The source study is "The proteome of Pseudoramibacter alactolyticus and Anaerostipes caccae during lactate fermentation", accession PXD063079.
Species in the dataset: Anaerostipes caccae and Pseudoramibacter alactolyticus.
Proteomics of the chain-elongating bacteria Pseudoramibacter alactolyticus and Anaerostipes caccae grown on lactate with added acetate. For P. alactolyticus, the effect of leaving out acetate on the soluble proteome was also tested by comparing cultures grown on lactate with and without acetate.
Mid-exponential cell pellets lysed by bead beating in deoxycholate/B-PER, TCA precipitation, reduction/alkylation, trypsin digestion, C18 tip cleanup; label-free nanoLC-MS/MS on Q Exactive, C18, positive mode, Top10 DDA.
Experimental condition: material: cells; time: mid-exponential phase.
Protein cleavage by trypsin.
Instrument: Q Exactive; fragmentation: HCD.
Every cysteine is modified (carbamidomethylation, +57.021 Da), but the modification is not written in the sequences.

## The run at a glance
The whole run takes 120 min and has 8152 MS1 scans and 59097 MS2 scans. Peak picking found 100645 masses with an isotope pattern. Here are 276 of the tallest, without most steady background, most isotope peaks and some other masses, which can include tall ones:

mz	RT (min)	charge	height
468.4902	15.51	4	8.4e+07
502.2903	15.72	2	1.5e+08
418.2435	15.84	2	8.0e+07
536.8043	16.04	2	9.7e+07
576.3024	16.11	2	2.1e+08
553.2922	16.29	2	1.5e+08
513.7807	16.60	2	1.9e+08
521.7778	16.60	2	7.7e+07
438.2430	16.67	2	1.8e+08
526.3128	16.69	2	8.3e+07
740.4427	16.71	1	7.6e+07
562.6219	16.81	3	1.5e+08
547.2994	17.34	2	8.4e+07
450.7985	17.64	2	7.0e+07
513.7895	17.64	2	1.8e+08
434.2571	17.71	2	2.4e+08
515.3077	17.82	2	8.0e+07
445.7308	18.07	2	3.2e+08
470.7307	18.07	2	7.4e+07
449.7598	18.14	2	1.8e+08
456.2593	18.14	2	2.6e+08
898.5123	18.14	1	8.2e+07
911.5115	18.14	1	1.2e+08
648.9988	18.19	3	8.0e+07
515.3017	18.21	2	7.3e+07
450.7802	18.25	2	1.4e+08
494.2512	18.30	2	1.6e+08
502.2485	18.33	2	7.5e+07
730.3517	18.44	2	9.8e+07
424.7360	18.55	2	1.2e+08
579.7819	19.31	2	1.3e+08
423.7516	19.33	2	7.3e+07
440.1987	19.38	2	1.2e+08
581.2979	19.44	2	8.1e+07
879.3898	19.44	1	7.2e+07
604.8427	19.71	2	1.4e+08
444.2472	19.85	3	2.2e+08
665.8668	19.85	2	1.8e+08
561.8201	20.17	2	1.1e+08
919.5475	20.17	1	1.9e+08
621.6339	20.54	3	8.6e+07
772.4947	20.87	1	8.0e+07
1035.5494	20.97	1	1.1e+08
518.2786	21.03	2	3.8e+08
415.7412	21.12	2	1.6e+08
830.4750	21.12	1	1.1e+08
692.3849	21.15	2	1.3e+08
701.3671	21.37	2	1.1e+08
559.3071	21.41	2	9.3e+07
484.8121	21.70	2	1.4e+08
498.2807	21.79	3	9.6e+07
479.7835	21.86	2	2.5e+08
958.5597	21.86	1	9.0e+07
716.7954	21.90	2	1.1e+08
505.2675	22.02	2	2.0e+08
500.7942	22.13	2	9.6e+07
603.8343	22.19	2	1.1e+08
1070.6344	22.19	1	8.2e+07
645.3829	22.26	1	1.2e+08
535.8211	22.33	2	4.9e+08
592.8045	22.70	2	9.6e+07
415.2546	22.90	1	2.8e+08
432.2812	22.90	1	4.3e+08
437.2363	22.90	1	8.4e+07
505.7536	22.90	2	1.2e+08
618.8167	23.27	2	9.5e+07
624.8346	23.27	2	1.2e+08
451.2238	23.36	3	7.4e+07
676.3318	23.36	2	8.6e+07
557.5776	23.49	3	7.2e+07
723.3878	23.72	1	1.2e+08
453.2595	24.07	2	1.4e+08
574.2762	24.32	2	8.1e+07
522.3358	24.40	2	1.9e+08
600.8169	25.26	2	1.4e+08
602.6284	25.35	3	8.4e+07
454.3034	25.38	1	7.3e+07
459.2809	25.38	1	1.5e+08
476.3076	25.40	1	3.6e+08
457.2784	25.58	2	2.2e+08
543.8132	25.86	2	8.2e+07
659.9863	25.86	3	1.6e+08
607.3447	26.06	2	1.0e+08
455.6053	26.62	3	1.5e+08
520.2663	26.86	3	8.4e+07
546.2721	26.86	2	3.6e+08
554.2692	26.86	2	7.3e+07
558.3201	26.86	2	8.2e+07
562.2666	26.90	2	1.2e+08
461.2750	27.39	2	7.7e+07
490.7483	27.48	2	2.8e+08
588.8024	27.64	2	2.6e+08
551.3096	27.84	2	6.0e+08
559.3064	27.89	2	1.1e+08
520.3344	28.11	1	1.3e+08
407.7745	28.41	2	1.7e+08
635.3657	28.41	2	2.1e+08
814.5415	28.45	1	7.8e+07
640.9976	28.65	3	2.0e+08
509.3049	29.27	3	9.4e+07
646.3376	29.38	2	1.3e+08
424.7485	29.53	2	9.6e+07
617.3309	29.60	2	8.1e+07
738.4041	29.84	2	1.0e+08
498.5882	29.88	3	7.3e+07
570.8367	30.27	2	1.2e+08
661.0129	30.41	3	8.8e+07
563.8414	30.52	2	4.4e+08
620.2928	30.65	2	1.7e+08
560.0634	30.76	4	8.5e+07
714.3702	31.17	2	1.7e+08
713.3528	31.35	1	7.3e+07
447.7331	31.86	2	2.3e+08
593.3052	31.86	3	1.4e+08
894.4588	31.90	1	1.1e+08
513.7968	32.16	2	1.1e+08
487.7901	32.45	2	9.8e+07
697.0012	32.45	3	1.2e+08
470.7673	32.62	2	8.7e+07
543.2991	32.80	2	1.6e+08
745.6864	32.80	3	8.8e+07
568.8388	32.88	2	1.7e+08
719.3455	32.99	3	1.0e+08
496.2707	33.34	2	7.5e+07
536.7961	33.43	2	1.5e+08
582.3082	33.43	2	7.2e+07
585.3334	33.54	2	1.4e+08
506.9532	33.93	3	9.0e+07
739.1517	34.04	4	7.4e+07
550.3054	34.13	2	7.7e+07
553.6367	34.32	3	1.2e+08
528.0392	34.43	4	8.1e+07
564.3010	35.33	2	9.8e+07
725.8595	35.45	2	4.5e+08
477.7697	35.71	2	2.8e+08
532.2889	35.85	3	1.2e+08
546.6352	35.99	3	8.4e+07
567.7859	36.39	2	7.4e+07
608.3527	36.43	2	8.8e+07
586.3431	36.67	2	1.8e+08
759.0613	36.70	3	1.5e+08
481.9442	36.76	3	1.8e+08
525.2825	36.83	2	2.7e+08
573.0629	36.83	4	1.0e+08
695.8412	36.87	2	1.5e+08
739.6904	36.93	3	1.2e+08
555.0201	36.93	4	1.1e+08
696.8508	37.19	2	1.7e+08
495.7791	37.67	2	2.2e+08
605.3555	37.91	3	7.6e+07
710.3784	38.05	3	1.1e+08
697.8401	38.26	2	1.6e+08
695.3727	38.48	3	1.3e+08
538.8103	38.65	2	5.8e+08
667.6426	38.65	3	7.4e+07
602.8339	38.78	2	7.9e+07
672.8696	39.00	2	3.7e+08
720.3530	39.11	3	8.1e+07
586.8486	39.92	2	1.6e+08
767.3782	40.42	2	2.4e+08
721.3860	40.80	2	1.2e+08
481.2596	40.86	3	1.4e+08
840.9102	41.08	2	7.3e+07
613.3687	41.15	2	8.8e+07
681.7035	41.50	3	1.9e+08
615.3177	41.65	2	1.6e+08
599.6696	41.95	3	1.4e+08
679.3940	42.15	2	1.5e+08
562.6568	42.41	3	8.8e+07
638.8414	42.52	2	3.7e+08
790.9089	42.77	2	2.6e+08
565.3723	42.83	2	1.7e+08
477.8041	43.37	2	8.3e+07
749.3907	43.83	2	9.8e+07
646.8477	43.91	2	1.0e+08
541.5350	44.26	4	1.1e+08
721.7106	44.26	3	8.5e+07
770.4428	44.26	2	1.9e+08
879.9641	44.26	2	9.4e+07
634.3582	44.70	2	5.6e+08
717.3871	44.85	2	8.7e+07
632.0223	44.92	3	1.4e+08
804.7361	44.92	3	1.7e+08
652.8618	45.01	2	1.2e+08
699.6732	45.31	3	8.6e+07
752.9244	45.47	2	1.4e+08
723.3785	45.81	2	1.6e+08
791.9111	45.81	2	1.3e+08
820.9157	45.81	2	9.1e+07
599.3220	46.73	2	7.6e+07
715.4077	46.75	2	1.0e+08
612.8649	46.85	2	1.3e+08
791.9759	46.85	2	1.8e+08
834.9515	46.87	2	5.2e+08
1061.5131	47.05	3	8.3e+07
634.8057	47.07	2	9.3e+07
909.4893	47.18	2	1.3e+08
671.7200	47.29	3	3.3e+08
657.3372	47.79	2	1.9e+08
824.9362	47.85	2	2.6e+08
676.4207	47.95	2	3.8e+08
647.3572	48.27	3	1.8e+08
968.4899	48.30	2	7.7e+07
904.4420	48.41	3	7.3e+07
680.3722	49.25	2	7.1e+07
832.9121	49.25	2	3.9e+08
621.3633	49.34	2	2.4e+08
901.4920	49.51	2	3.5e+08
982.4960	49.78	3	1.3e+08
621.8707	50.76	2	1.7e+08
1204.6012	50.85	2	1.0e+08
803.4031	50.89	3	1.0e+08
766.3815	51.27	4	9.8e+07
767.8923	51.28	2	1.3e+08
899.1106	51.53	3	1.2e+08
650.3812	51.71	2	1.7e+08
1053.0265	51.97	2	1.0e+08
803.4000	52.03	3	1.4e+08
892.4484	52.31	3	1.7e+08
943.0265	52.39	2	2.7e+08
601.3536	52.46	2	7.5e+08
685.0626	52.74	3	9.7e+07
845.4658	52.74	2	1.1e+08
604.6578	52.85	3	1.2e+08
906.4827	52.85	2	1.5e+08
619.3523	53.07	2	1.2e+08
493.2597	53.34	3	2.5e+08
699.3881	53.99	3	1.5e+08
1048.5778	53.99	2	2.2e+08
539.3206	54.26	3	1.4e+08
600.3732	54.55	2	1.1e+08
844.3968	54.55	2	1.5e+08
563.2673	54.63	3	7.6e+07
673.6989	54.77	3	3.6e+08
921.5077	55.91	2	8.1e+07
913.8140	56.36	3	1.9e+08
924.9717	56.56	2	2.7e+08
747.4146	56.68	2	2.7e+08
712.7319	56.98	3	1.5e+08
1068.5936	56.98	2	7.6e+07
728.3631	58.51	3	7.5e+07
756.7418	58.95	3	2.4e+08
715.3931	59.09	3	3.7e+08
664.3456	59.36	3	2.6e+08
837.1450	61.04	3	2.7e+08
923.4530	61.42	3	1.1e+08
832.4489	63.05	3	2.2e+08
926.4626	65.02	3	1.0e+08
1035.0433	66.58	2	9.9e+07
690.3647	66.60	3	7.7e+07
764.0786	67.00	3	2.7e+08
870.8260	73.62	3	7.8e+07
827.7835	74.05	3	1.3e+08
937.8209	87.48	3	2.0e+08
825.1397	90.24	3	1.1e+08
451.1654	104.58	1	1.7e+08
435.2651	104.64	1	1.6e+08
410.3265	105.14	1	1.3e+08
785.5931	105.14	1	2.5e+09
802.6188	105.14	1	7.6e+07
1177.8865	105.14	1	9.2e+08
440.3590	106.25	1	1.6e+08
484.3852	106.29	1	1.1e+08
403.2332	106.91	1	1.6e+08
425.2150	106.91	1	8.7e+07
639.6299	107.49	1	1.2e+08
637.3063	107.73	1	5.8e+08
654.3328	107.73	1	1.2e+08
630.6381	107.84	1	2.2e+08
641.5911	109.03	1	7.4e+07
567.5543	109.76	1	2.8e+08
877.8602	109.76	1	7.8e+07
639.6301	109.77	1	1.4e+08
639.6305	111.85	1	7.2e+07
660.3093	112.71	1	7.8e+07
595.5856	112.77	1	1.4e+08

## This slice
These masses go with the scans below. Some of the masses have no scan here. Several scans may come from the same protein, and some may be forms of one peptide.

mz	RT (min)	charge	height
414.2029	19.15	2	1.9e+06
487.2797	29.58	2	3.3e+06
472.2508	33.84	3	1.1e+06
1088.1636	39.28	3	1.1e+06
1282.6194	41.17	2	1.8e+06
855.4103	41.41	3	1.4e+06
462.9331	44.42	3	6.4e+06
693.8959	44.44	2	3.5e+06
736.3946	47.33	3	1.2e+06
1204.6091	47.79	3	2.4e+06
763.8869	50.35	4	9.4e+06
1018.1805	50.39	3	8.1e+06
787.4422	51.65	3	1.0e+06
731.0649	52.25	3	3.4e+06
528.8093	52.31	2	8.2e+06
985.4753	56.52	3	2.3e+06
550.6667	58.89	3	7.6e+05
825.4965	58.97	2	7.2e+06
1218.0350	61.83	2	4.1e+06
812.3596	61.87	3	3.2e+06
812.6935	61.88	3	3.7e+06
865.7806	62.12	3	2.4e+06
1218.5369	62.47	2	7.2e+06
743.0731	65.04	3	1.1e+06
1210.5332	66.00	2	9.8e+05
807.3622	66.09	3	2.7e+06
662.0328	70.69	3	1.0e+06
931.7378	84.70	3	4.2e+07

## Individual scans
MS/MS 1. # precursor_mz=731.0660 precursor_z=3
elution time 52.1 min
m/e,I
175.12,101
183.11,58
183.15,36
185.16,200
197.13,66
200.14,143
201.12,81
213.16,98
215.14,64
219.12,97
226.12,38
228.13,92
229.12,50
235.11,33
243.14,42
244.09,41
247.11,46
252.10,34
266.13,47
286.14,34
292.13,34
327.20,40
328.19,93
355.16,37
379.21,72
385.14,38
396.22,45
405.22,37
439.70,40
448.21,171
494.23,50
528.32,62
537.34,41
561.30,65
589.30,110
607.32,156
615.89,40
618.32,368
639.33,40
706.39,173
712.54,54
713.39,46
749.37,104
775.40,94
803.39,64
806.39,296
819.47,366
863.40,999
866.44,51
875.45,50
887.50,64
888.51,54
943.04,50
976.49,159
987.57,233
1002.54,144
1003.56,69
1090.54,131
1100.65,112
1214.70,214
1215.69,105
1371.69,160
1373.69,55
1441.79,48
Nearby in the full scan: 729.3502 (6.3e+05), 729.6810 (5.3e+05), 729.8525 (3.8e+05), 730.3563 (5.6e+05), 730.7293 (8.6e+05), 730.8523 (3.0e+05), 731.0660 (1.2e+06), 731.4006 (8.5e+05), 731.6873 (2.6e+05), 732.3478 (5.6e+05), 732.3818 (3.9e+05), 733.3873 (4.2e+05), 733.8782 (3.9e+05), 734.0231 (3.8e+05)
Potential peptides:
#1 IVDLGAHIPAINIGGMGISGER isolated at M+1 (99%)
Source protein: PTS system sorbose subfamily IIB component (ANACAC_01968, B0MEH3, Anaerostipes caccae)
Ions assigned: 175.12 y(1), 448.21 y(4), 561.30 y(5), 618.32 y(6), 749.37 y(7), 806.39 y(8), 863.40 y(9), 976.49 y(10), 1090.54 y(11), 1371.69 y(14), 875.45 y(18)++, 213.16 b(2), 328.19 b(3), 706.39 b(7), 819.47 b(8), 987.57 b(10), 1100.65 b(11), 1214.70 b(12), 1441.79 b(15), 866.44 y(18)-H2O++, 185.16 a(2), 183.11 int IS-H2O, 200.14 int IN-CO, 201.12 int IS, 228.13 int IN, 229.12 int DL, 266.13 int GAH, 379.21 int LGAH, 396.22 int PAIN

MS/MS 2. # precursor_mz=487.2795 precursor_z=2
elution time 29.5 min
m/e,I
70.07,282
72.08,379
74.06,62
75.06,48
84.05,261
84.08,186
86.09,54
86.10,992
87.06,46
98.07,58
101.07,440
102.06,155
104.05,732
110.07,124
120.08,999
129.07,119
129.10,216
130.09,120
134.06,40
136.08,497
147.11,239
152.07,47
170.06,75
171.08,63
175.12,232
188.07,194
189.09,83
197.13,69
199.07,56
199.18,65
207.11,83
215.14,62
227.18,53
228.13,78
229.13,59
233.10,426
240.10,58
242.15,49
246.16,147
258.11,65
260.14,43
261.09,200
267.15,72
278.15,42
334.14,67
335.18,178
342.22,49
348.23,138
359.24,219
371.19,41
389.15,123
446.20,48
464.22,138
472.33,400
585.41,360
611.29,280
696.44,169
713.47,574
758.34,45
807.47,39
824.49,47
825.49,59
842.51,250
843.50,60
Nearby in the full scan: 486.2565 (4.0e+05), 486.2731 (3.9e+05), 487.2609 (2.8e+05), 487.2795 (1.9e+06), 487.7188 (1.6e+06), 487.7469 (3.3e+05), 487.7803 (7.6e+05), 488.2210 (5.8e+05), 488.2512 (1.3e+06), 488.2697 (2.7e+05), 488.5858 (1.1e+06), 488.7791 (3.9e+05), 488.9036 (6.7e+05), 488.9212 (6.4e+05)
Potential peptides:
#1 MEQLLLAR (99%)
Source protein: PTS system sorbose subfamily IIB component (ANACAC_01968, B0MEH3, Anaerostipes caccae)
Ions assigned: 175.12 y(1), 246.16 y(2), 359.24 y(3), 472.33 y(4), 585.41 y(5), 713.47 y(6), 842.51 y(7), 261.09 b(2), 389.15 b(3), 229.13 y(2)-NH3, 342.22 y(3)-NH3, 696.44 y(6)-NH3, 824.49 y(7)-H2O, 825.49 y(7)-NH3, 233.10 a(2), 199.18 int LL-CO, 227.18 int LL, 240.10 int EQ-H2O, 242.15 int QL, 258.11 int EQ, 84.05 E-H2O immonium, 86.10 L/I immonium, 101.07 Q immonium, 102.06 E immonium, 104.05 M immonium

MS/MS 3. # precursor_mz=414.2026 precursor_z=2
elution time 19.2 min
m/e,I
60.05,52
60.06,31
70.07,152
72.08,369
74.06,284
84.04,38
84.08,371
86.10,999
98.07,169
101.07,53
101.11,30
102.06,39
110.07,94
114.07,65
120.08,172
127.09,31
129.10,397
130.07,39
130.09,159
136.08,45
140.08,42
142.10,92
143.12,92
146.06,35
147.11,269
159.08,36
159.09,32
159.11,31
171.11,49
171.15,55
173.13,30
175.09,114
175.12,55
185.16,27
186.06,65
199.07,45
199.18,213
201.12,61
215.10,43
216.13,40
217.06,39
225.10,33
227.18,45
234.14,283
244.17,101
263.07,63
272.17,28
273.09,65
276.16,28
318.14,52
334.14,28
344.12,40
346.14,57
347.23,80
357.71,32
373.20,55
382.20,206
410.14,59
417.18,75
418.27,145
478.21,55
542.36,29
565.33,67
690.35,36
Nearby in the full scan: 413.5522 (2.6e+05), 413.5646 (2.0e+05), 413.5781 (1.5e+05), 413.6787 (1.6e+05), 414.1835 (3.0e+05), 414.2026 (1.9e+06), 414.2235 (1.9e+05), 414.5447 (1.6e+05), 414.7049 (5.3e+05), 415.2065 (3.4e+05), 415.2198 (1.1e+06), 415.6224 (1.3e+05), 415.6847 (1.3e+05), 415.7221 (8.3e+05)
Potential peptides:
#1 M[+15.9949]DFALSK (99%)
Source protein: Acyl-CoA dehydrogenase, C-terminal domain protein (ANACAC_00253, B0M9N1, Anaerostipes caccae)
Ions assigned: 147.11 y(1), 234.14 y(2), 347.23 y(3), 418.27 y(4), 565.33 y(5), 263.07 b(2), 410.14 b(3), 129.10 y(1)-H2O, 130.09 y(1)-NH3, 216.13 y(2)-H2O, 201.12 y(4)-NH3++, 199.07 b(2)-CH4SO, 346.14 b(3)-CH4SO, 417.18 b(4)-CH4SO, 382.20 parent-CH4SO++, 334.14 int DFA, 60.05 S immonium, 84.08 K-NH3 immonium, 86.10 L/I immonium, 101.11 K immonium, 120.08 F immonium

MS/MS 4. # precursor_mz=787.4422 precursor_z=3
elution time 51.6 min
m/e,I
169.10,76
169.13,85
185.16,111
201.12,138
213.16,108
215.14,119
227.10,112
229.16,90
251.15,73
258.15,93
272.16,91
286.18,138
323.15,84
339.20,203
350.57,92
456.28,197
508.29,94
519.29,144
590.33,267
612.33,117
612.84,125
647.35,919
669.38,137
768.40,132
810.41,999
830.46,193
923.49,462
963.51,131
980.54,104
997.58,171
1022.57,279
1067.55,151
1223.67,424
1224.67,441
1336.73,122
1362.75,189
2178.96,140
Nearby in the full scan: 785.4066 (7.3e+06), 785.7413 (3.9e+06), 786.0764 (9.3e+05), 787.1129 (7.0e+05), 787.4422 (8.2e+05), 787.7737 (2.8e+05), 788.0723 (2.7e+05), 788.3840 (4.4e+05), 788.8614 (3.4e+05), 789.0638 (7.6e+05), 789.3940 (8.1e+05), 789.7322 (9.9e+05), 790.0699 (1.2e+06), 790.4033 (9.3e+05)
Potential peptides:
#1 ALTAVINAKDPEIVLYGASSIGR isolated at M+2 (90%)
Source protein: Electron transfer flavoprotein FAD-binding domain protein (etfA, B0MA94, Anaerostipes caccae)
Ions assigned: 519.29 y(5), 590.33 y(6), 647.35 y(7), 810.41 y(8), 923.49 y(9), 1022.57 y(10), 286.18 b(3), 456.28 b(5), 997.58 b(10), 1223.67 b(12), 612.33 b(12)++, 1336.73 b(13), 339.20 b(4)-H2O, 980.54 b(10)-NH3, 185.16 int VI-CO, 201.12 int SI, 213.16 int VI, 215.14 int LT, 227.10 int PE, 258.15 int SIG, 272.16 int TAV, 612.84 b(12)++ iso1, 1224.67 b(12) iso1

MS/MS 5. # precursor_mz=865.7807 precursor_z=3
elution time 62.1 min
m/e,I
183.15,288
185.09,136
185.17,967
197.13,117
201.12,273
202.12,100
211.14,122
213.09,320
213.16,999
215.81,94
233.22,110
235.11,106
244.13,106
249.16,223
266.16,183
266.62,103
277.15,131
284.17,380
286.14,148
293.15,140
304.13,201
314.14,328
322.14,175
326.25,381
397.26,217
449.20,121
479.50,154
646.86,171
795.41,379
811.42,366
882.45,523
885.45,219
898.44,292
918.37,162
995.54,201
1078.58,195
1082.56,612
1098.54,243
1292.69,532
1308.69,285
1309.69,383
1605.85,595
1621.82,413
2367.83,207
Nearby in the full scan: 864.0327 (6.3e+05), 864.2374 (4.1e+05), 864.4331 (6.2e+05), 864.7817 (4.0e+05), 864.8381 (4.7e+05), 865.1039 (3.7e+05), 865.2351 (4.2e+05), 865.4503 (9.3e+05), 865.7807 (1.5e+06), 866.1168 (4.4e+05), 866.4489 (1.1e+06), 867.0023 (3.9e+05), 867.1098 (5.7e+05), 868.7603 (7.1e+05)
Potential peptides: unassigned

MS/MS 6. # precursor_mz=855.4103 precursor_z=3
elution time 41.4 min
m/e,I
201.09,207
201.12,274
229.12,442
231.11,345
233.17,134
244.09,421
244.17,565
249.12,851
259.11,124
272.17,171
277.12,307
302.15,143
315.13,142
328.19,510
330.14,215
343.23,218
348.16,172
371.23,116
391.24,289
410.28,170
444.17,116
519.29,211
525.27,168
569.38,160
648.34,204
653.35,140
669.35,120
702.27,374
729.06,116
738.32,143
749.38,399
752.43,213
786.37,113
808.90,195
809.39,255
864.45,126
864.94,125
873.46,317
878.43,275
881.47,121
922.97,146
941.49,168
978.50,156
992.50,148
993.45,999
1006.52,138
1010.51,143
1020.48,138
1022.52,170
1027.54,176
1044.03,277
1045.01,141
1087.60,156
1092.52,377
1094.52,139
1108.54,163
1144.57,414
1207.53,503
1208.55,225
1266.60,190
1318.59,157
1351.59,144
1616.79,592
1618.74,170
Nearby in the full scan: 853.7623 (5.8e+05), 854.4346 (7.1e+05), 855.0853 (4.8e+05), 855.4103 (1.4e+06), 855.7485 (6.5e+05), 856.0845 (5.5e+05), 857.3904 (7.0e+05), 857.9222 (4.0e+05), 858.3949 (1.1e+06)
Potential peptides:
#1 EFAENEVKPLAQDVDETEQFPK isolated at M+1 (95%)
Source protein: Acyl-CoA dehydrogenase, C-terminal domain protein (ANACAC_00253, B0M9N1, Anaerostipes caccae)
Ions assigned: 244.17 y(2), 391.24 y(3), 519.29 y(4), 648.34 y(5), 749.38 y(6), 878.43 y(7), 993.45 y(8), 1092.52 y(9), 1616.79 y(14), 808.90 y(14)++, 1044.03 y(18)++, 1108.54 y(19)++, 277.12 b(2), 348.16 b(3), 1318.59 y(11)-NH3, 978.50 y(17)-NH3++, 259.11 b(2)-H2O, 330.14 b(3)-H2O, 702.27 b(6)-H2O, 249.12 a(2), 201.09 int AE, 201.12 int EV-CO, 229.12 int EV, 244.09 int EN, 315.13 int AEN, 410.28 int KPLA, 444.17 int AENE, 525.27 int PLAQD

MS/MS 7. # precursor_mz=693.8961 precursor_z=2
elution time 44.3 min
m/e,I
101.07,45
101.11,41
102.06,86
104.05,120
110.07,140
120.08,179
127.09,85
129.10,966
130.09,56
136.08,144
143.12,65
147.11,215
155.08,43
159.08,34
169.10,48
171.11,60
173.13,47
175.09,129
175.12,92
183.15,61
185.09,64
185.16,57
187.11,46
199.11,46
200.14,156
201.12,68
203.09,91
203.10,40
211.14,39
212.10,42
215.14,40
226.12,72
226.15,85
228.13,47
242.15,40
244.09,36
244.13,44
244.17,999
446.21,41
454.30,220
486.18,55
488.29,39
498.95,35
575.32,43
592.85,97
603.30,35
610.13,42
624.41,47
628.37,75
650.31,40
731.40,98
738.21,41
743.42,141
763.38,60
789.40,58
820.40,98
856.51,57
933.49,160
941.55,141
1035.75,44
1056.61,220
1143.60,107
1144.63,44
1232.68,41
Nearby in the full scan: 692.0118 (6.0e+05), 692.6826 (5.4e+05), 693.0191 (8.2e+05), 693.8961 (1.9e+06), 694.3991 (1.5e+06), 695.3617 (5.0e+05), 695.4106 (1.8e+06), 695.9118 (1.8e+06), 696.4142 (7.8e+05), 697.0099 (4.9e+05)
Potential peptides:
#1 MAKN[+0.9840]GFLGIPIPK (99%)
Source protein: Acyl-CoA dehydrogenase, C-terminal domain protein (ANACAC_00253, B0M9N1, Anaerostipes caccae)
Ions assigned: 147.11 y(1), 244.17 y(2), 454.30 y(4), 624.41 y(6), 1056.61 y(10), 592.85 y(11)++, 628.37 y(12)++, 203.09 b(2), 446.21 b(4), 650.31 b(6), 763.38 b(7), 820.40 b(8), 933.49 b(9), 1143.60 b(11), 129.10 y(1)-H2O, 130.09 y(1)-NH3, 226.15 y(2)-H2O, 175.09 a(2), 143.12 int LG-CO, 171.11 int LG, 183.15 int IP-CO, 200.14 int AK, 211.14 int IP, 244.13 int KN[+0.9840], 101.11 K immonium, 104.05 M immonium, 120.08 F immonium

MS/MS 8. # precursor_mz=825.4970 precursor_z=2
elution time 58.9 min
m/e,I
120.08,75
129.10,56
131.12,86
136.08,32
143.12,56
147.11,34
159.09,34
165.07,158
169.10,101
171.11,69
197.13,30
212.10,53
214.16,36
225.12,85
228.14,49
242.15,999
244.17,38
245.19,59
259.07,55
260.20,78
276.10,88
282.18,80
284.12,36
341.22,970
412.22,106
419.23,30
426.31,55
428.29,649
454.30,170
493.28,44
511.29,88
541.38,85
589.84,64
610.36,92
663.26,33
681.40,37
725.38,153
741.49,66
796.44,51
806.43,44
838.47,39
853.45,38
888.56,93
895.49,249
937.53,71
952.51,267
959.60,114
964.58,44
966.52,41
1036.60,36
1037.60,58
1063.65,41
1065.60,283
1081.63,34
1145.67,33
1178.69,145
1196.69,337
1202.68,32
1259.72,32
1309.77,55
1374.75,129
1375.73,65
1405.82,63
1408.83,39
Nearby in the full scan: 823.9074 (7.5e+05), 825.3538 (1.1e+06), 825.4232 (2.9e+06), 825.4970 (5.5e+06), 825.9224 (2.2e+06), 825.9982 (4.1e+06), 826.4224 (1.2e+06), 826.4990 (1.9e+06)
Potential peptides:
#1 IQVIPADKVVDVAGLL (90%)
Source protein: PTS system sorbose subfamily IIB component (ANACAC_01968, B0MEH3, Anaerostipes caccae)
Ions assigned: 245.19 y(2), 1196.69 y(12), 1309.77 y(13), 1408.83 y(14), 242.15 b(2), 341.22 b(3), 454.30 b(4), 964.58 b(9), 1063.65 b(10), 1178.69 b(11), 589.84 b(11)++, 1405.82 b(14), 1081.63 y(11)-H2O, 225.12 b(2)-NH3, 214.16 a(2), 426.31 a(4), 143.12 int VA-CO, 169.10 int PA, 171.11 int VA, 228.14 int QV, 282.18 int IPA, 284.12 int PAD, 412.22 int PADK, 511.29 int PADKV, 610.36 int PADKVV

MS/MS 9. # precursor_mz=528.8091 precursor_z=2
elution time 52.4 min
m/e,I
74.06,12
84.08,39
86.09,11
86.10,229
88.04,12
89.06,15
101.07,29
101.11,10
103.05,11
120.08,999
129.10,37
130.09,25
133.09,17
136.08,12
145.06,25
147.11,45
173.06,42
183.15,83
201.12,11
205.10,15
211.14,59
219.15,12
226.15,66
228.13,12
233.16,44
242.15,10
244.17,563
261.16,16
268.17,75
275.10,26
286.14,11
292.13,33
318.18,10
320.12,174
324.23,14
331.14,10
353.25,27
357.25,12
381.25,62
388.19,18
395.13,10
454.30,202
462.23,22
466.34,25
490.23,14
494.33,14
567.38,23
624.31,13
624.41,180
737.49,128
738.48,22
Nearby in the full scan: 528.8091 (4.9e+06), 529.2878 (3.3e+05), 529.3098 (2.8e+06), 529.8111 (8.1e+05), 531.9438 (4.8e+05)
Compared with scan 7, this peptide measures about 330.17 Da lighter. Shared peaks include scan 7's y(1), y(2), y(4) and y(6). Moved by the same mass: scan 7's b(6) to 320.12 (b(3) here), b(8) to 490.23 (b(5) here).
Potential peptides:
#1 N[+0.9840]GFLGIPIPK (98%)
Source protein: Acyl-CoA dehydrogenase, C-terminal domain protein (ANACAC_00253, B0M9N1, Anaerostipes caccae)
Ions assigned: 147.11 y(1), 244.17 y(2), 357.25 y(3), 454.30 y(4), 567.38 y(5), 624.41 y(6), 737.49 y(7), 173.06 b(2), 320.12 b(3), 490.23 b(5), 129.10 y(1)-H2O, 130.09 y(1)-NH3, 226.15 y(2)-H2O, 88.04 a(1), 145.06 a(2), 292.13 a(3), 462.23 a(5), 183.15 int IP-CO, 205.10 int GF, 211.14 int IP, 233.16 int FL-CO, 261.16 int FL, 268.17 int GIP, 324.23 int IPI, 381.25 int LGIP, 84.08 K-NH3 immonium, 86.10 L/I immonium, 101.11 K immonium, 120.08 F immonium

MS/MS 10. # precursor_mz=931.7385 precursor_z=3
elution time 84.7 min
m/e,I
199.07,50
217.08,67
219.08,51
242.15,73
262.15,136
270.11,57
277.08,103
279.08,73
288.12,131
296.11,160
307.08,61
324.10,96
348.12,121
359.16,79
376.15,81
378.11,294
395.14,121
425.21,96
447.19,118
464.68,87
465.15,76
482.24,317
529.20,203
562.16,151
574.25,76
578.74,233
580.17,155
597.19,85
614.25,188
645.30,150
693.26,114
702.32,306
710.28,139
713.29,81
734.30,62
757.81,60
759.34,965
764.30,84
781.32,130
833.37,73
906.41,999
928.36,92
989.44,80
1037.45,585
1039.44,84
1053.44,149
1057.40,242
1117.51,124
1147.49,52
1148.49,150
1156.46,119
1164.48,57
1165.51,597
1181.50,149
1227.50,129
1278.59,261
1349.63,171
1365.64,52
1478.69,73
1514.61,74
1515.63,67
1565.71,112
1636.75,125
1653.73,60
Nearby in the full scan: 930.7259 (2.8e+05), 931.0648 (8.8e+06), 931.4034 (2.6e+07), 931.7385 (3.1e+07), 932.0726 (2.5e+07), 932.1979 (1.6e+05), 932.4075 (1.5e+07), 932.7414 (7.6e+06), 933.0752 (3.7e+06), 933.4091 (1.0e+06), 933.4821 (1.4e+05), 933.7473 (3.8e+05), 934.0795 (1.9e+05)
Potential peptides: unknown
Some peaks fit a peptide that may have been co-isolated: CYASDIAMEVASEAIQM[+15.9949]FGGYGYSR (3+, m/z 931.40): 262.15 y(2), 324.10 b(2), 395.14 b(3), 425.21 y(3), 482.24 y(4), 597.19 b(5), 645.30 y(5), 702.32 y(6), 710.28 b(6), 759.34 y(7), 781.32 b(7), 906.41 y(8), 1053.44 y(9), 1181.50 y(10)

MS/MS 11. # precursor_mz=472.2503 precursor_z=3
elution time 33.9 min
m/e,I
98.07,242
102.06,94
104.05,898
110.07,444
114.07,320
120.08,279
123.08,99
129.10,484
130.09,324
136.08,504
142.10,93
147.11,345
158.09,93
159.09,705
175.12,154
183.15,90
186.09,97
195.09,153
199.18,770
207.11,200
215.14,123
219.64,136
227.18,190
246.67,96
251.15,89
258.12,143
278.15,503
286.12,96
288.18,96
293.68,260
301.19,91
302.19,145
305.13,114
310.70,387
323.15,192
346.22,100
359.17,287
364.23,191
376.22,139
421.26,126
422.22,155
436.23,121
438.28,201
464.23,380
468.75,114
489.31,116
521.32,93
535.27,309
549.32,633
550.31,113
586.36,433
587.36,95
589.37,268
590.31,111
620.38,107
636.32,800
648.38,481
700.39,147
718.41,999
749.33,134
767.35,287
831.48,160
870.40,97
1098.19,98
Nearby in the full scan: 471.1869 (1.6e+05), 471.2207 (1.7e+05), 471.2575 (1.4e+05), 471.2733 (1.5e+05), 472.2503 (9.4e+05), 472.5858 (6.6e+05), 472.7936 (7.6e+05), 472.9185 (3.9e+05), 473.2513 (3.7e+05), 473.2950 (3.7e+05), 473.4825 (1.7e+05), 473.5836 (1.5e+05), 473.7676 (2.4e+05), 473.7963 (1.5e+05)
Potential peptides:
#1 LIHGQVMTAWMK (99%)
Source protein: PTS system sorbose subfamily IIB component (ANACAC_01968, B0MEH3, Anaerostipes caccae)
Ions assigned: 147.11 y(1), 278.15 y(2), 464.23 y(3), 535.27 y(4), 636.32 y(5), 767.35 y(6), 227.18 b(2), 364.23 b(3), 421.26 b(4), 549.32 b(5), 648.38 b(6), 129.10 y(1)-H2O, 130.09 y(1)-NH3, 346.22 b(3)-H2O, 199.18 a(2), 521.32 a(5), 620.38 a(6), 158.09 int GQ-CO, 186.09 int GQ, 195.09 int HG, 251.15 int IH, 258.12 int AW, 323.15 int HGQ, 359.17 int TAW, 422.22 int HGQV, 436.23 int IHGQ, 104.05 M immonium, 110.07 H immonium, 159.09 W immonium

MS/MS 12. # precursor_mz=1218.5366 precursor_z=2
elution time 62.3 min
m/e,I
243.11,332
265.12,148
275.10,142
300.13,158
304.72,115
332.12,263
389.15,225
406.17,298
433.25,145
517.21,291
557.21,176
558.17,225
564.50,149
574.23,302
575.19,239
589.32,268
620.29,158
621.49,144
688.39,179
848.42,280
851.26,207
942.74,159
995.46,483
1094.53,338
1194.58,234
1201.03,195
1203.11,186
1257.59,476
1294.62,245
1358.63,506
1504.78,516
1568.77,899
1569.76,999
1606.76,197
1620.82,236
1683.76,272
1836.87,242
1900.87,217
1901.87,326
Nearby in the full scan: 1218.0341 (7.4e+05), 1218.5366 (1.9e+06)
Potential peptides:
#1 EYGGQGCDPLTYVM[+15.9949]CVEELAK isolated at M+1 (90%)
Source protein: Acyl-CoA dehydrogenase, C-terminal domain protein (ANACAC_00253, B0M9N1, Anaerostipes caccae)
Ions assigned: 589.32 y(5), 688.39 y(6), 848.42 y(7), 995.46 y(8), 1094.53 y(9), 1257.59 y(10), 1358.63 y(11), 1568.77 y(13), 1900.87 y(16), 620.29 y(10)-H2O++, 1504.78 y(13)-CH4SO, 275.10 b(2)-H2O, 332.12 b(3)-H2O, 389.15 b(4)-H2O, 517.21 b(5)-H2O, 574.23 b(6)-H2O, 265.12 a(2), 243.11 int GGQ, 406.17 int YGGQ, 1901.87 y(16) iso1

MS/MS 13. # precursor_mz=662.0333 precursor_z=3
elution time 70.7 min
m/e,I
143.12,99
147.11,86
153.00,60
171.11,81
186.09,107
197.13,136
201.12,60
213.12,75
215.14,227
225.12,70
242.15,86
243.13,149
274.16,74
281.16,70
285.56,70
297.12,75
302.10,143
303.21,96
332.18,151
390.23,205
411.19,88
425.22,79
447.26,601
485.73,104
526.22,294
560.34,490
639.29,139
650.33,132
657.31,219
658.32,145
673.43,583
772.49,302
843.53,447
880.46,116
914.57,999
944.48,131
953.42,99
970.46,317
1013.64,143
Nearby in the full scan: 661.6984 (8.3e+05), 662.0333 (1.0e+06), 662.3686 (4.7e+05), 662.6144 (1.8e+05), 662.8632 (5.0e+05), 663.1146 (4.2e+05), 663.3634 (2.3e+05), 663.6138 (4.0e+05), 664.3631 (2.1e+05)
Potential peptides:
#1 ELADDLGQQVAAVLLGSGVK isolated at M+1 (99%)
Source protein: Electron transfer flavoprotein FAD-binding domain protein (etfA, B0MA94, Anaerostipes caccae)
Ions assigned: 147.11 y(1), 303.21 y(3), 390.23 y(4), 447.26 y(5), 560.34 y(6), 673.43 y(7), 772.49 y(8), 843.53 y(9), 914.57 y(10), 1013.64 y(11), 243.13 b(2), 657.31 b(6), 970.46 b(9), 225.12 b(2)-H2O, 411.19 b(4)-H2O, 526.22 b(5)-H2O, 639.29 b(6)-H2O, 953.42 b(9)-NH3, 215.14 a(2), 143.12 int LG-CO, 171.11 int LG, 186.09 int GQ, 242.15 int VAA, 302.10 int ADD

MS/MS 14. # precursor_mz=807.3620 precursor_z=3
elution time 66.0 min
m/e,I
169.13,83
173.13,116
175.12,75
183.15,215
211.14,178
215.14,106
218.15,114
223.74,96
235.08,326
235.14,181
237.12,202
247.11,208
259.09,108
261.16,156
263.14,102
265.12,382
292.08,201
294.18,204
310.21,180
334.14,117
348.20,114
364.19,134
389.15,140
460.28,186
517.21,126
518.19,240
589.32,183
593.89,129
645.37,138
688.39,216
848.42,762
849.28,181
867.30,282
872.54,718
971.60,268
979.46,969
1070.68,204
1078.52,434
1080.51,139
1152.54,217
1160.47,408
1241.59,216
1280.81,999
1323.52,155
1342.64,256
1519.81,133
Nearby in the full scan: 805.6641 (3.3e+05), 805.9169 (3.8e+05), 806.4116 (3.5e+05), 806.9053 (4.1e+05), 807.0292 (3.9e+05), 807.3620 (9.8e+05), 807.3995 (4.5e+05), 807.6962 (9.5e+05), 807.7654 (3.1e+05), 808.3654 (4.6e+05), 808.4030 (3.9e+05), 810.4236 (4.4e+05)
Potential peptides:
#1 EYGGQGCDPLTYVMCVEELAK isolated at M+1 (99%)
Source protein: Acyl-CoA dehydrogenase, C-terminal domain protein (ANACAC_00253, B0M9N1, Anaerostipes caccae)
Ions assigned: 218.15 y(2), 460.28 y(4), 589.32 y(5), 688.39 y(6), 848.42 y(7), 979.46 y(8), 1078.52 y(9), 1241.59 y(10), 1342.64 y(11), 867.30 b(8), 389.15 b(4)-H2O, 517.21 b(5)-H2O, 518.19 b(5)-NH3, 849.28 b(8)-H2O, 1160.47 b(11)-H2O, 1323.52 b(12)-H2O, 265.12 a(2), 183.15 int PL-CO, 211.14 int PL, 215.14 int LT, 235.14 int YV-CO, 259.09 int EE, 263.14 int YV, 292.08 int MC, 364.19 int TYV

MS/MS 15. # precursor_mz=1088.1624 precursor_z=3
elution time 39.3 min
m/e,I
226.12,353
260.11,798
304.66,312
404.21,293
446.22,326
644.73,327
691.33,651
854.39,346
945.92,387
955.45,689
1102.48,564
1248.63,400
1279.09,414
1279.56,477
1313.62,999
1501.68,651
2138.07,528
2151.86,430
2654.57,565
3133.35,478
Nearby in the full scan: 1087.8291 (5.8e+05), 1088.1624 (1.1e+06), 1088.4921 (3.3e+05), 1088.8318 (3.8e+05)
Potential peptides:
#1 VCGTTSVIVSAHTSLCCDPIM[+15.9949]TYGTEEQK isolated at M+2 (60%)
#2 other (40%)
Source protein: Acyl-CoA dehydrogenase, C-terminal domain protein (ANACAC_00253, B0M9N1, Anaerostipes caccae), if the peptide is right
Ions assigned: 404.21 y(3), 691.33 y(6), 854.39 y(7), 955.45 y(8), 1102.48 y(9), 260.11 b(2)

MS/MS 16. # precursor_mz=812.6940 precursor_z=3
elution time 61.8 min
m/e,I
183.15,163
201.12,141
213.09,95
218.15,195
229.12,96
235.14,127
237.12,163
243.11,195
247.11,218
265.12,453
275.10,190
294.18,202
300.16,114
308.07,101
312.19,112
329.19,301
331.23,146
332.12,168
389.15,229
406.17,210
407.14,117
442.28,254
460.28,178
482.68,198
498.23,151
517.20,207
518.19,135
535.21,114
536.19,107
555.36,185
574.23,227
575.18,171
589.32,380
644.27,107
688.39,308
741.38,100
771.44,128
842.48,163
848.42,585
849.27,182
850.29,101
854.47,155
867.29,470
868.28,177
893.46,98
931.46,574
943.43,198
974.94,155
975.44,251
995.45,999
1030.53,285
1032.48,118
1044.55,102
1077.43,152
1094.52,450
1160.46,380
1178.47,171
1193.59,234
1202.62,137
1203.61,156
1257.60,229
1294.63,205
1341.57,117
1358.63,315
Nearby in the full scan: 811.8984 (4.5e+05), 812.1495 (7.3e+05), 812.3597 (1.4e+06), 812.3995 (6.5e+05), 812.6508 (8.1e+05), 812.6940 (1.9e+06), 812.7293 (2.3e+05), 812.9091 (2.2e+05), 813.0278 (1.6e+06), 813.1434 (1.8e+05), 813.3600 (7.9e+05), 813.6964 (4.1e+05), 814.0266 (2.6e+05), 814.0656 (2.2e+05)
Potential peptides:
#1 EYGGQGCDPLTYVM[+15.9949]CVEELAK isolated at M+1 (99%)
Source protein: Acyl-CoA dehydrogenase, C-terminal domain protein (ANACAC_00253, B0M9N1, Anaerostipes caccae)
Ions assigned: 218.15 y(2), 331.23 y(3), 460.28 y(4), 589.32 y(5), 688.39 y(6), 848.42 y(7), 995.45 y(8), 498.23 y(8)++, 1094.52 y(9), 1257.60 y(10), 1358.63 y(11), 535.21 b(5), 867.29 b(8), 1077.43 b(10), 1178.47 b(11), 201.12 y(2)-NH3, 931.46 y(8)-CH4SO, 1030.53 y(9)-CH4SO, 1193.59 y(10)-CH4SO, 1294.63 y(11)-CH4SO, 275.10 b(2)-H2O, 332.12 b(3)-H2O, 389.15 b(4)-H2O, 517.20 b(5)-H2O, 518.19 b(5)-NH3, 574.23 b(6)-H2O, 849.27 b(8)-H2O, 1160.46 b(11)-H2O, 265.12 a(2), 213.09 int DP, 229.12 int VE, 243.11 int GGQ, 247.11 int VM[+15.9949], 294.18 int PLT-H2O, 308.07 int M[+15.9949]C, 312.19 int PLT, 406.17 int YGGQ, 407.14 int VM[+15.9949]C

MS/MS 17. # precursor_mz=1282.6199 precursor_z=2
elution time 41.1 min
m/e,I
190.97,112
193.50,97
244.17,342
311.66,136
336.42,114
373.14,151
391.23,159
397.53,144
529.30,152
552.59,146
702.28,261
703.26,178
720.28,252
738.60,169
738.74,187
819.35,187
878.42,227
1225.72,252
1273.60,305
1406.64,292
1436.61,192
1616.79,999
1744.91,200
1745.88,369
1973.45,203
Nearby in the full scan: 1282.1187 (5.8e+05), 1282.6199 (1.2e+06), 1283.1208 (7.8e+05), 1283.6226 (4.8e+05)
Potential peptides:
#1 EFAENEVKPLAQDVDETEQFPK isolated at M+1 (90%)
Source protein: Acyl-CoA dehydrogenase, C-terminal domain protein (ANACAC_00253, B0M9N1, Anaerostipes caccae)
Ions assigned: 244.17 y(2), 391.23 y(3), 878.42 y(7), 1406.64 y(12), 1616.79 y(14), 720.28 b(6), 819.35 b(7), 702.28 b(6)-H2O, 703.26 b(6)-NH3, 1273.60 parent-NH3++

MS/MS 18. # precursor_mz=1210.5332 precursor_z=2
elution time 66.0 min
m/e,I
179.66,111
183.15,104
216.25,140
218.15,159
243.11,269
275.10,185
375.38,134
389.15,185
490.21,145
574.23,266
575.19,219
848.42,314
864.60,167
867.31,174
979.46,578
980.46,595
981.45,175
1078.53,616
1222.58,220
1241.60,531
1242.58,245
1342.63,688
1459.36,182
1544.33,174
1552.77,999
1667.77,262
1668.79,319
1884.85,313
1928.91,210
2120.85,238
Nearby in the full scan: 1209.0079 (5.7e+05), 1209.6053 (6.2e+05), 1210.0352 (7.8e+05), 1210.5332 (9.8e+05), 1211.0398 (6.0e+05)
Potential peptides:
#1 EYGGQGCDPLTYVMCVEELAK isolated at M+1 (80%)
#2 EYGGQ[+0.9840]GCDPLTYVMCVEELAK (5%)
Source protein: Acyl-CoA dehydrogenase, C-terminal domain protein (ANACAC_00253, B0M9N1, Anaerostipes caccae)
Ions assigned (top candidate): 218.15 y(2), 848.42 y(7), 979.46 y(8), 1078.53 y(9), 1241.60 y(10), 1342.63 y(11), 1552.77 y(13), 1667.77 y(14), 1884.85 y(16), 867.31 b(8), 275.10 b(2)-H2O, 389.15 b(4)-H2O, 574.23 b(6)-H2O, 243.11 int GGQ, 980.46 y(8) iso1, 1668.79 y(14) iso1

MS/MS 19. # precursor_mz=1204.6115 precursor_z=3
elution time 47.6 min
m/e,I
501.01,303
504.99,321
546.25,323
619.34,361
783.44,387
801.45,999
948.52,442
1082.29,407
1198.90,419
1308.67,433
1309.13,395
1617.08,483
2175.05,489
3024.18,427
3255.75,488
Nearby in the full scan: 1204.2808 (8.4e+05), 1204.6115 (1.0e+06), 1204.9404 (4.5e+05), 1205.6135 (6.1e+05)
Potential peptides:
#1 TLFKEFAENEVKPLAQDVDETEQFPKETAQK isolated at M+2 (50%)
#2 other (50%)
Source protein: Acyl-CoA dehydrogenase, C-terminal domain protein (ANACAC_00253, B0M9N1, Anaerostipes caccae), if the peptide is right
Ions assigned: 801.45 y(7), 948.52 y(8), 619.34 b(5), 1308.67 b(11), 783.44 y(7)-H2O

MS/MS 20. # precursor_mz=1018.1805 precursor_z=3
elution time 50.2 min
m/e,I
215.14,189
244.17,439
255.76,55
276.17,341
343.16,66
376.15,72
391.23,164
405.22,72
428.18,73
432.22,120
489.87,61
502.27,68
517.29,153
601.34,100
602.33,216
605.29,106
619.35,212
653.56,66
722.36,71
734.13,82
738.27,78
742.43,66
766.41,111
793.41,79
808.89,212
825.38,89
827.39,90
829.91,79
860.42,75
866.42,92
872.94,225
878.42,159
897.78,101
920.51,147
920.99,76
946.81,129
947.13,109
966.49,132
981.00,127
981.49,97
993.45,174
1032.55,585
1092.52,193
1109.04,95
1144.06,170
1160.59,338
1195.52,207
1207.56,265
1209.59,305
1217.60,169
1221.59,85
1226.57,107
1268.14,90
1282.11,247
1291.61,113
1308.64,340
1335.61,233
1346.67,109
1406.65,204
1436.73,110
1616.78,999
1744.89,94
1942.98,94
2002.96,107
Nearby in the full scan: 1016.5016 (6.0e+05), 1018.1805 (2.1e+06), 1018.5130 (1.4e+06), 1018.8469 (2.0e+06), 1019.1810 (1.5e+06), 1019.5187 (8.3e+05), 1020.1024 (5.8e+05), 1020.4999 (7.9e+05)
Potential peptides:
#1 TLFKEFAENEVKPLAQDVDETEQFPK (99%)
Source protein: Acyl-CoA dehydrogenase, C-terminal domain protein (ANACAC_00253, B0M9N1, Anaerostipes caccae)
Ions assigned: 244.17 y(2), 391.23 y(3), 878.42 y(7), 993.45 y(8), 1092.52 y(9), 1207.56 y(10), 1335.61 y(11), 1406.65 y(12), 1616.78 y(14), 808.89 y(14)++, 1744.89 y(15), 872.94 y(15)++, 1144.06 y(20)++, 1217.60 y(21)++, 1282.11 y(22)++, 897.78 y(23)+++, 215.14 b(2), 619.35 b(5), 766.41 b(6), 966.49 b(8), 1209.59 b(10), 605.29 b(10)++, 1308.64 b(11), 1436.73 b(12), 981.00 b(17)++, 502.27 y(4)-NH3, 860.42 y(7)-H2O, 601.34 b(5)-H2O, 602.33 b(5)-NH3, 1291.61 b(11)-NH3, 1942.98 b(17)-H2O, 276.17 int FK, 405.22 int FKE

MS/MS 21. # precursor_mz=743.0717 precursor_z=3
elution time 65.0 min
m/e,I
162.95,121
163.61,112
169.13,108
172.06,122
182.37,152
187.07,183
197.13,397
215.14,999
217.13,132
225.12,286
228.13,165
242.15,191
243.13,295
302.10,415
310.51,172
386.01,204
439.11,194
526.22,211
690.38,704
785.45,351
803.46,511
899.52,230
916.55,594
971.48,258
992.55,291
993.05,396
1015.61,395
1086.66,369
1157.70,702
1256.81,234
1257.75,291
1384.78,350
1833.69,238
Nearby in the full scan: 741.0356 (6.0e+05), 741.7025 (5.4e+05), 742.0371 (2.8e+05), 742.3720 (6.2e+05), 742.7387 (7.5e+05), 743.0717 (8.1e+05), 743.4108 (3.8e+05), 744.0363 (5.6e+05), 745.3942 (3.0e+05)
Potential peptides:
#1 ELADDLGQQVAAVLLGSGVKDK isolated at M+1 (90%)
Source protein: Electron transfer flavoprotein FAD-binding domain protein (etfA, B0MA94, Anaerostipes caccae)
Ions assigned: 690.38 y(7), 803.46 y(8), 916.55 y(9), 1015.61 y(10), 1086.66 y(11), 1157.70 y(12), 785.45 y(16)++, 992.55 y(20)++, 243.13 b(2), 225.12 b(2)-H2O, 526.22 b(5)-H2O, 215.14 a(2), 187.07 int AD, 228.13 int QV, 242.15 int VAA, 302.10 int ADD, 993.05 y(20)++ iso1

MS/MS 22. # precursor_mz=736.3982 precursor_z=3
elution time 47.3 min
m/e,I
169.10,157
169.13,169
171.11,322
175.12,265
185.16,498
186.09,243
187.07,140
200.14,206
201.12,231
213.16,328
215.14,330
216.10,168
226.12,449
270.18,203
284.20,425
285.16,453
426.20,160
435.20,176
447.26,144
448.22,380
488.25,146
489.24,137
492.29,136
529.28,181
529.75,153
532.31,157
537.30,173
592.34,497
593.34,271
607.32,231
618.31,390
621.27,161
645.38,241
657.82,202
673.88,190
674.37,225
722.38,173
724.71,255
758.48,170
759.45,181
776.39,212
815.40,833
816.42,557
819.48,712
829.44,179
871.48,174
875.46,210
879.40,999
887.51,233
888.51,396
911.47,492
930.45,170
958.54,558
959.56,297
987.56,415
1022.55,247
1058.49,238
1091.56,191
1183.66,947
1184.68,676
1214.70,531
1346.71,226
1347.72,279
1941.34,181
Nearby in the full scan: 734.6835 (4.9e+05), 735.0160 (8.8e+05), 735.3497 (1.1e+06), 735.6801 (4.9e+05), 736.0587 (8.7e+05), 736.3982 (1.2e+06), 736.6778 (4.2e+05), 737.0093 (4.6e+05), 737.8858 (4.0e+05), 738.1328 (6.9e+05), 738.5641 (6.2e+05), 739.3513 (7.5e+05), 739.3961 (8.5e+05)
Potential peptides:
#1 IVDLGAHIPAINIGGM[+15.9949]GISGER isolated at M+1 (90%)
Source protein: PTS system sorbose subfamily IIB component (ANACAC_01968, B0MEH3, Anaerostipes caccae)
Ions assigned: 175.12 y(1), 448.22 y(4), 618.31 y(6), 879.40 y(9), 213.16 b(2), 819.48 b(8), 987.56 b(10), 1214.70 b(12), 216.10 y(4)-NH3++, 815.40 y(9)-CH4SO, 871.48 b(18)-NH3++, 185.16 a(2), 959.56 a(10), 285.16 int NIG

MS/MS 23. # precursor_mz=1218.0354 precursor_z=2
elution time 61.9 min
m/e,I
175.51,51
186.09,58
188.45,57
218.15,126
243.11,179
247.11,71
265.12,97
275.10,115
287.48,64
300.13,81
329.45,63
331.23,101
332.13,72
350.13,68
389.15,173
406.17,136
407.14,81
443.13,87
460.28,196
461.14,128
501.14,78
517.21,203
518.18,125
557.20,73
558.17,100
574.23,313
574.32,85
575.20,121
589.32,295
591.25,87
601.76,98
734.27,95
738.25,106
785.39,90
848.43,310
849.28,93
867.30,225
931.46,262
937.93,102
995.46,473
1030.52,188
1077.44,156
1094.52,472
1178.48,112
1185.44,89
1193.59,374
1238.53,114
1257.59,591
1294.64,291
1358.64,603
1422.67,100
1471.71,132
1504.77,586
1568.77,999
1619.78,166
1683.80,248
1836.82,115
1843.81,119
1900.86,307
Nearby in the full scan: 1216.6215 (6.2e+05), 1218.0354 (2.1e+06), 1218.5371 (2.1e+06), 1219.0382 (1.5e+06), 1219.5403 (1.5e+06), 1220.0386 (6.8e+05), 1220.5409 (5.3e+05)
Potential peptides:
#1 EYGGQGCDPLTYVM[+15.9949]CVEELAK (99%)
Source protein: Acyl-CoA dehydrogenase, C-terminal domain protein (ANACAC_00253, B0M9N1, Anaerostipes caccae)
Ions assigned: 218.15 y(2), 331.23 y(3), 460.28 y(4), 589.32 y(5), 848.43 y(7), 995.46 y(8), 1094.52 y(9), 1257.59 y(10), 1358.64 y(11), 1471.71 y(12), 1568.77 y(13), 1683.80 y(14), 1843.81 y(15), 1900.86 y(16), 350.13 b(3), 867.30 b(8), 1077.44 b(10), 1178.48 b(11), 931.46 y(8)-CH4SO, 1030.52 y(9)-CH4SO, 1193.59 y(10)-CH4SO, 1294.64 y(11)-CH4SO, 1504.77 y(13)-CH4SO, 275.10 b(2)-H2O, 332.13 b(3)-H2O, 389.15 b(4)-H2O, 517.21 b(5)-H2O, 574.23 b(6)-H2O, 734.27 b(7)-H2O, 849.28 b(8)-H2O, 265.12 a(2), 186.09 int GQ, 243.11 int GGQ, 300.13 int GGQG, 406.17 int YGGQ, 407.14 int VM[+15.9949]C, 461.14 int QGCD, 574.32 int PLTYV

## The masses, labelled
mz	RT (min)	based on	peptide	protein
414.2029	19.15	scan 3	M[+15.9949]DFALSK	Acyl-CoA dehydrogenase, C-terminal domain protein (B0M9N1)
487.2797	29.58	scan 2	MEQLLLAR	PTS system sorbose subfamily IIB component (B0MEH3)
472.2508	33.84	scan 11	LIHGQVMTAWMK	PTS system sorbose subfamily IIB component (B0MEH3)
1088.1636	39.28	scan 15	VCGTTSVIVSAHTSLCCDPIM[+15.9949]TYGTEEQK isolated at M+2 (uncertain)	Acyl-CoA dehydrogenase, C-terminal domain protein (B0M9N1), if the peptide is right
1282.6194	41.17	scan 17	EFAENEVKPLAQDVDETEQFPK isolated at M+1	Acyl-CoA dehydrogenase, C-terminal domain protein (B0M9N1)
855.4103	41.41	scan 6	EFAENEVKPLAQDVDETEQFPK isolated at M+1	Acyl-CoA dehydrogenase, C-terminal domain protein (B0M9N1)
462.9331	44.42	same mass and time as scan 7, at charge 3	MAKN[+0.9840]GFLGIPIPK	Acyl-CoA dehydrogenase, C-terminal domain protein (B0M9N1)
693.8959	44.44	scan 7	MAKN[+0.9840]GFLGIPIPK	Acyl-CoA dehydrogenase, C-terminal domain protein (B0M9N1)
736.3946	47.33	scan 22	IVDLGAHIPAINIGGM[+15.9949]GISGER isolated at M+1	PTS system sorbose subfamily IIB component (B0MEH3)
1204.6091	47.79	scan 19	TLFKEFAENEVKPLAQDVDETEQFPKETAQK isolated at M+2 (uncertain)	Acyl-CoA dehydrogenase, C-terminal domain protein (B0M9N1), if the peptide is right
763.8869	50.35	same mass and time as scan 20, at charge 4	TLFKEFAENEVKPLAQDVDETEQFPK	Acyl-CoA dehydrogenase, C-terminal domain protein (B0M9N1)
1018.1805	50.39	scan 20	TLFKEFAENEVKPLAQDVDETEQFPK	Acyl-CoA dehydrogenase, C-terminal domain protein (B0M9N1)
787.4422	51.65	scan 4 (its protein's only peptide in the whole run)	ALTAVINAKDPEIVLYGASSIGR isolated at M+2	etfA (rests on one peptide)
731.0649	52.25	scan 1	IVDLGAHIPAINIGGMGISGER isolated at M+1	PTS system sorbose subfamily IIB component (B0MEH3)
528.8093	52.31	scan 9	N[+0.9840]GFLGIPIPK	Acyl-CoA dehydrogenase, C-terminal domain protein (B0M9N1)
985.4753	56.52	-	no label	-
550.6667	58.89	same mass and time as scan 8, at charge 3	IQVIPADKVVDVAGLL	PTS system sorbose subfamily IIB component (B0MEH3)
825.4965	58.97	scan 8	IQVIPADKVVDVAGLL	PTS system sorbose subfamily IIB component (B0MEH3)
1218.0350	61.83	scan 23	EYGGQGCDPLTYVM[+15.9949]CVEELAK	Acyl-CoA dehydrogenase, C-terminal domain protein (B0M9N1)
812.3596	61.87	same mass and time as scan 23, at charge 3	EYGGQGCDPLTYVM[+15.9949]CVEELAK	Acyl-CoA dehydrogenase, C-terminal domain protein (B0M9N1)
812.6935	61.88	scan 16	EYGGQGCDPLTYVM[+15.9949]CVEELAK isolated at M+1	Acyl-CoA dehydrogenase, C-terminal domain protein (B0M9N1)
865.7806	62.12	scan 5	no label	-
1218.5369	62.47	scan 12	EYGGQGCDPLTYVM[+15.9949]CVEELAK isolated at M+1	Acyl-CoA dehydrogenase, C-terminal domain protein (B0M9N1)
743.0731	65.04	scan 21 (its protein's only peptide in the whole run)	ELADDLGQQVAAVLLGSGVKDK isolated at M+1	etfA (rests on one peptide)
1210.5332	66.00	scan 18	EYGGQGCDPLTYVMCVEELAK isolated at M+1 (uncertain)	Acyl-CoA dehydrogenase, C-terminal domain protein (B0M9N1)
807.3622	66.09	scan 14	EYGGQGCDPLTYVMCVEELAK isolated at M+1	Acyl-CoA dehydrogenase, C-terminal domain protein (B0M9N1)
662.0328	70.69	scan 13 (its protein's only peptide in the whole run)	ELADDLGQQVAAVLLGSGVK isolated at M+1	etfA (rests on one peptide)
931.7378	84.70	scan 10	no label	-

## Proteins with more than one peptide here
- Scans 1, 2, 8, 11 and 22: 4 peptides of PTS system sorbose subfamily IIB component (ANACAC_01968, B0MEH3, Anaerostipes caccae). These scans cover residues 1-8, 13-24, 91-112 and 141-156 of its 156 residues.
- Scans 3, 6, 7, 9, 12, 14, 16, 17, 18, 20 and 23: 6 peptides of Acyl-CoA dehydrogenase, C-terminal domain protein (ANACAC_00253, B0M9N1, Anaerostipes caccae). These scans cover residues 1-7, 14-39 and 45-78 of its 383 residues. Scans 15 and 19 may belong here too.
- Scans 4, 13 and 21: 3 peptides of Electron transfer flavoprotein FAD-binding domain protein (etfA, B0MA94, Anaerostipes caccae). These scans cover residues 29-50 and 81-103 of its 331 residues.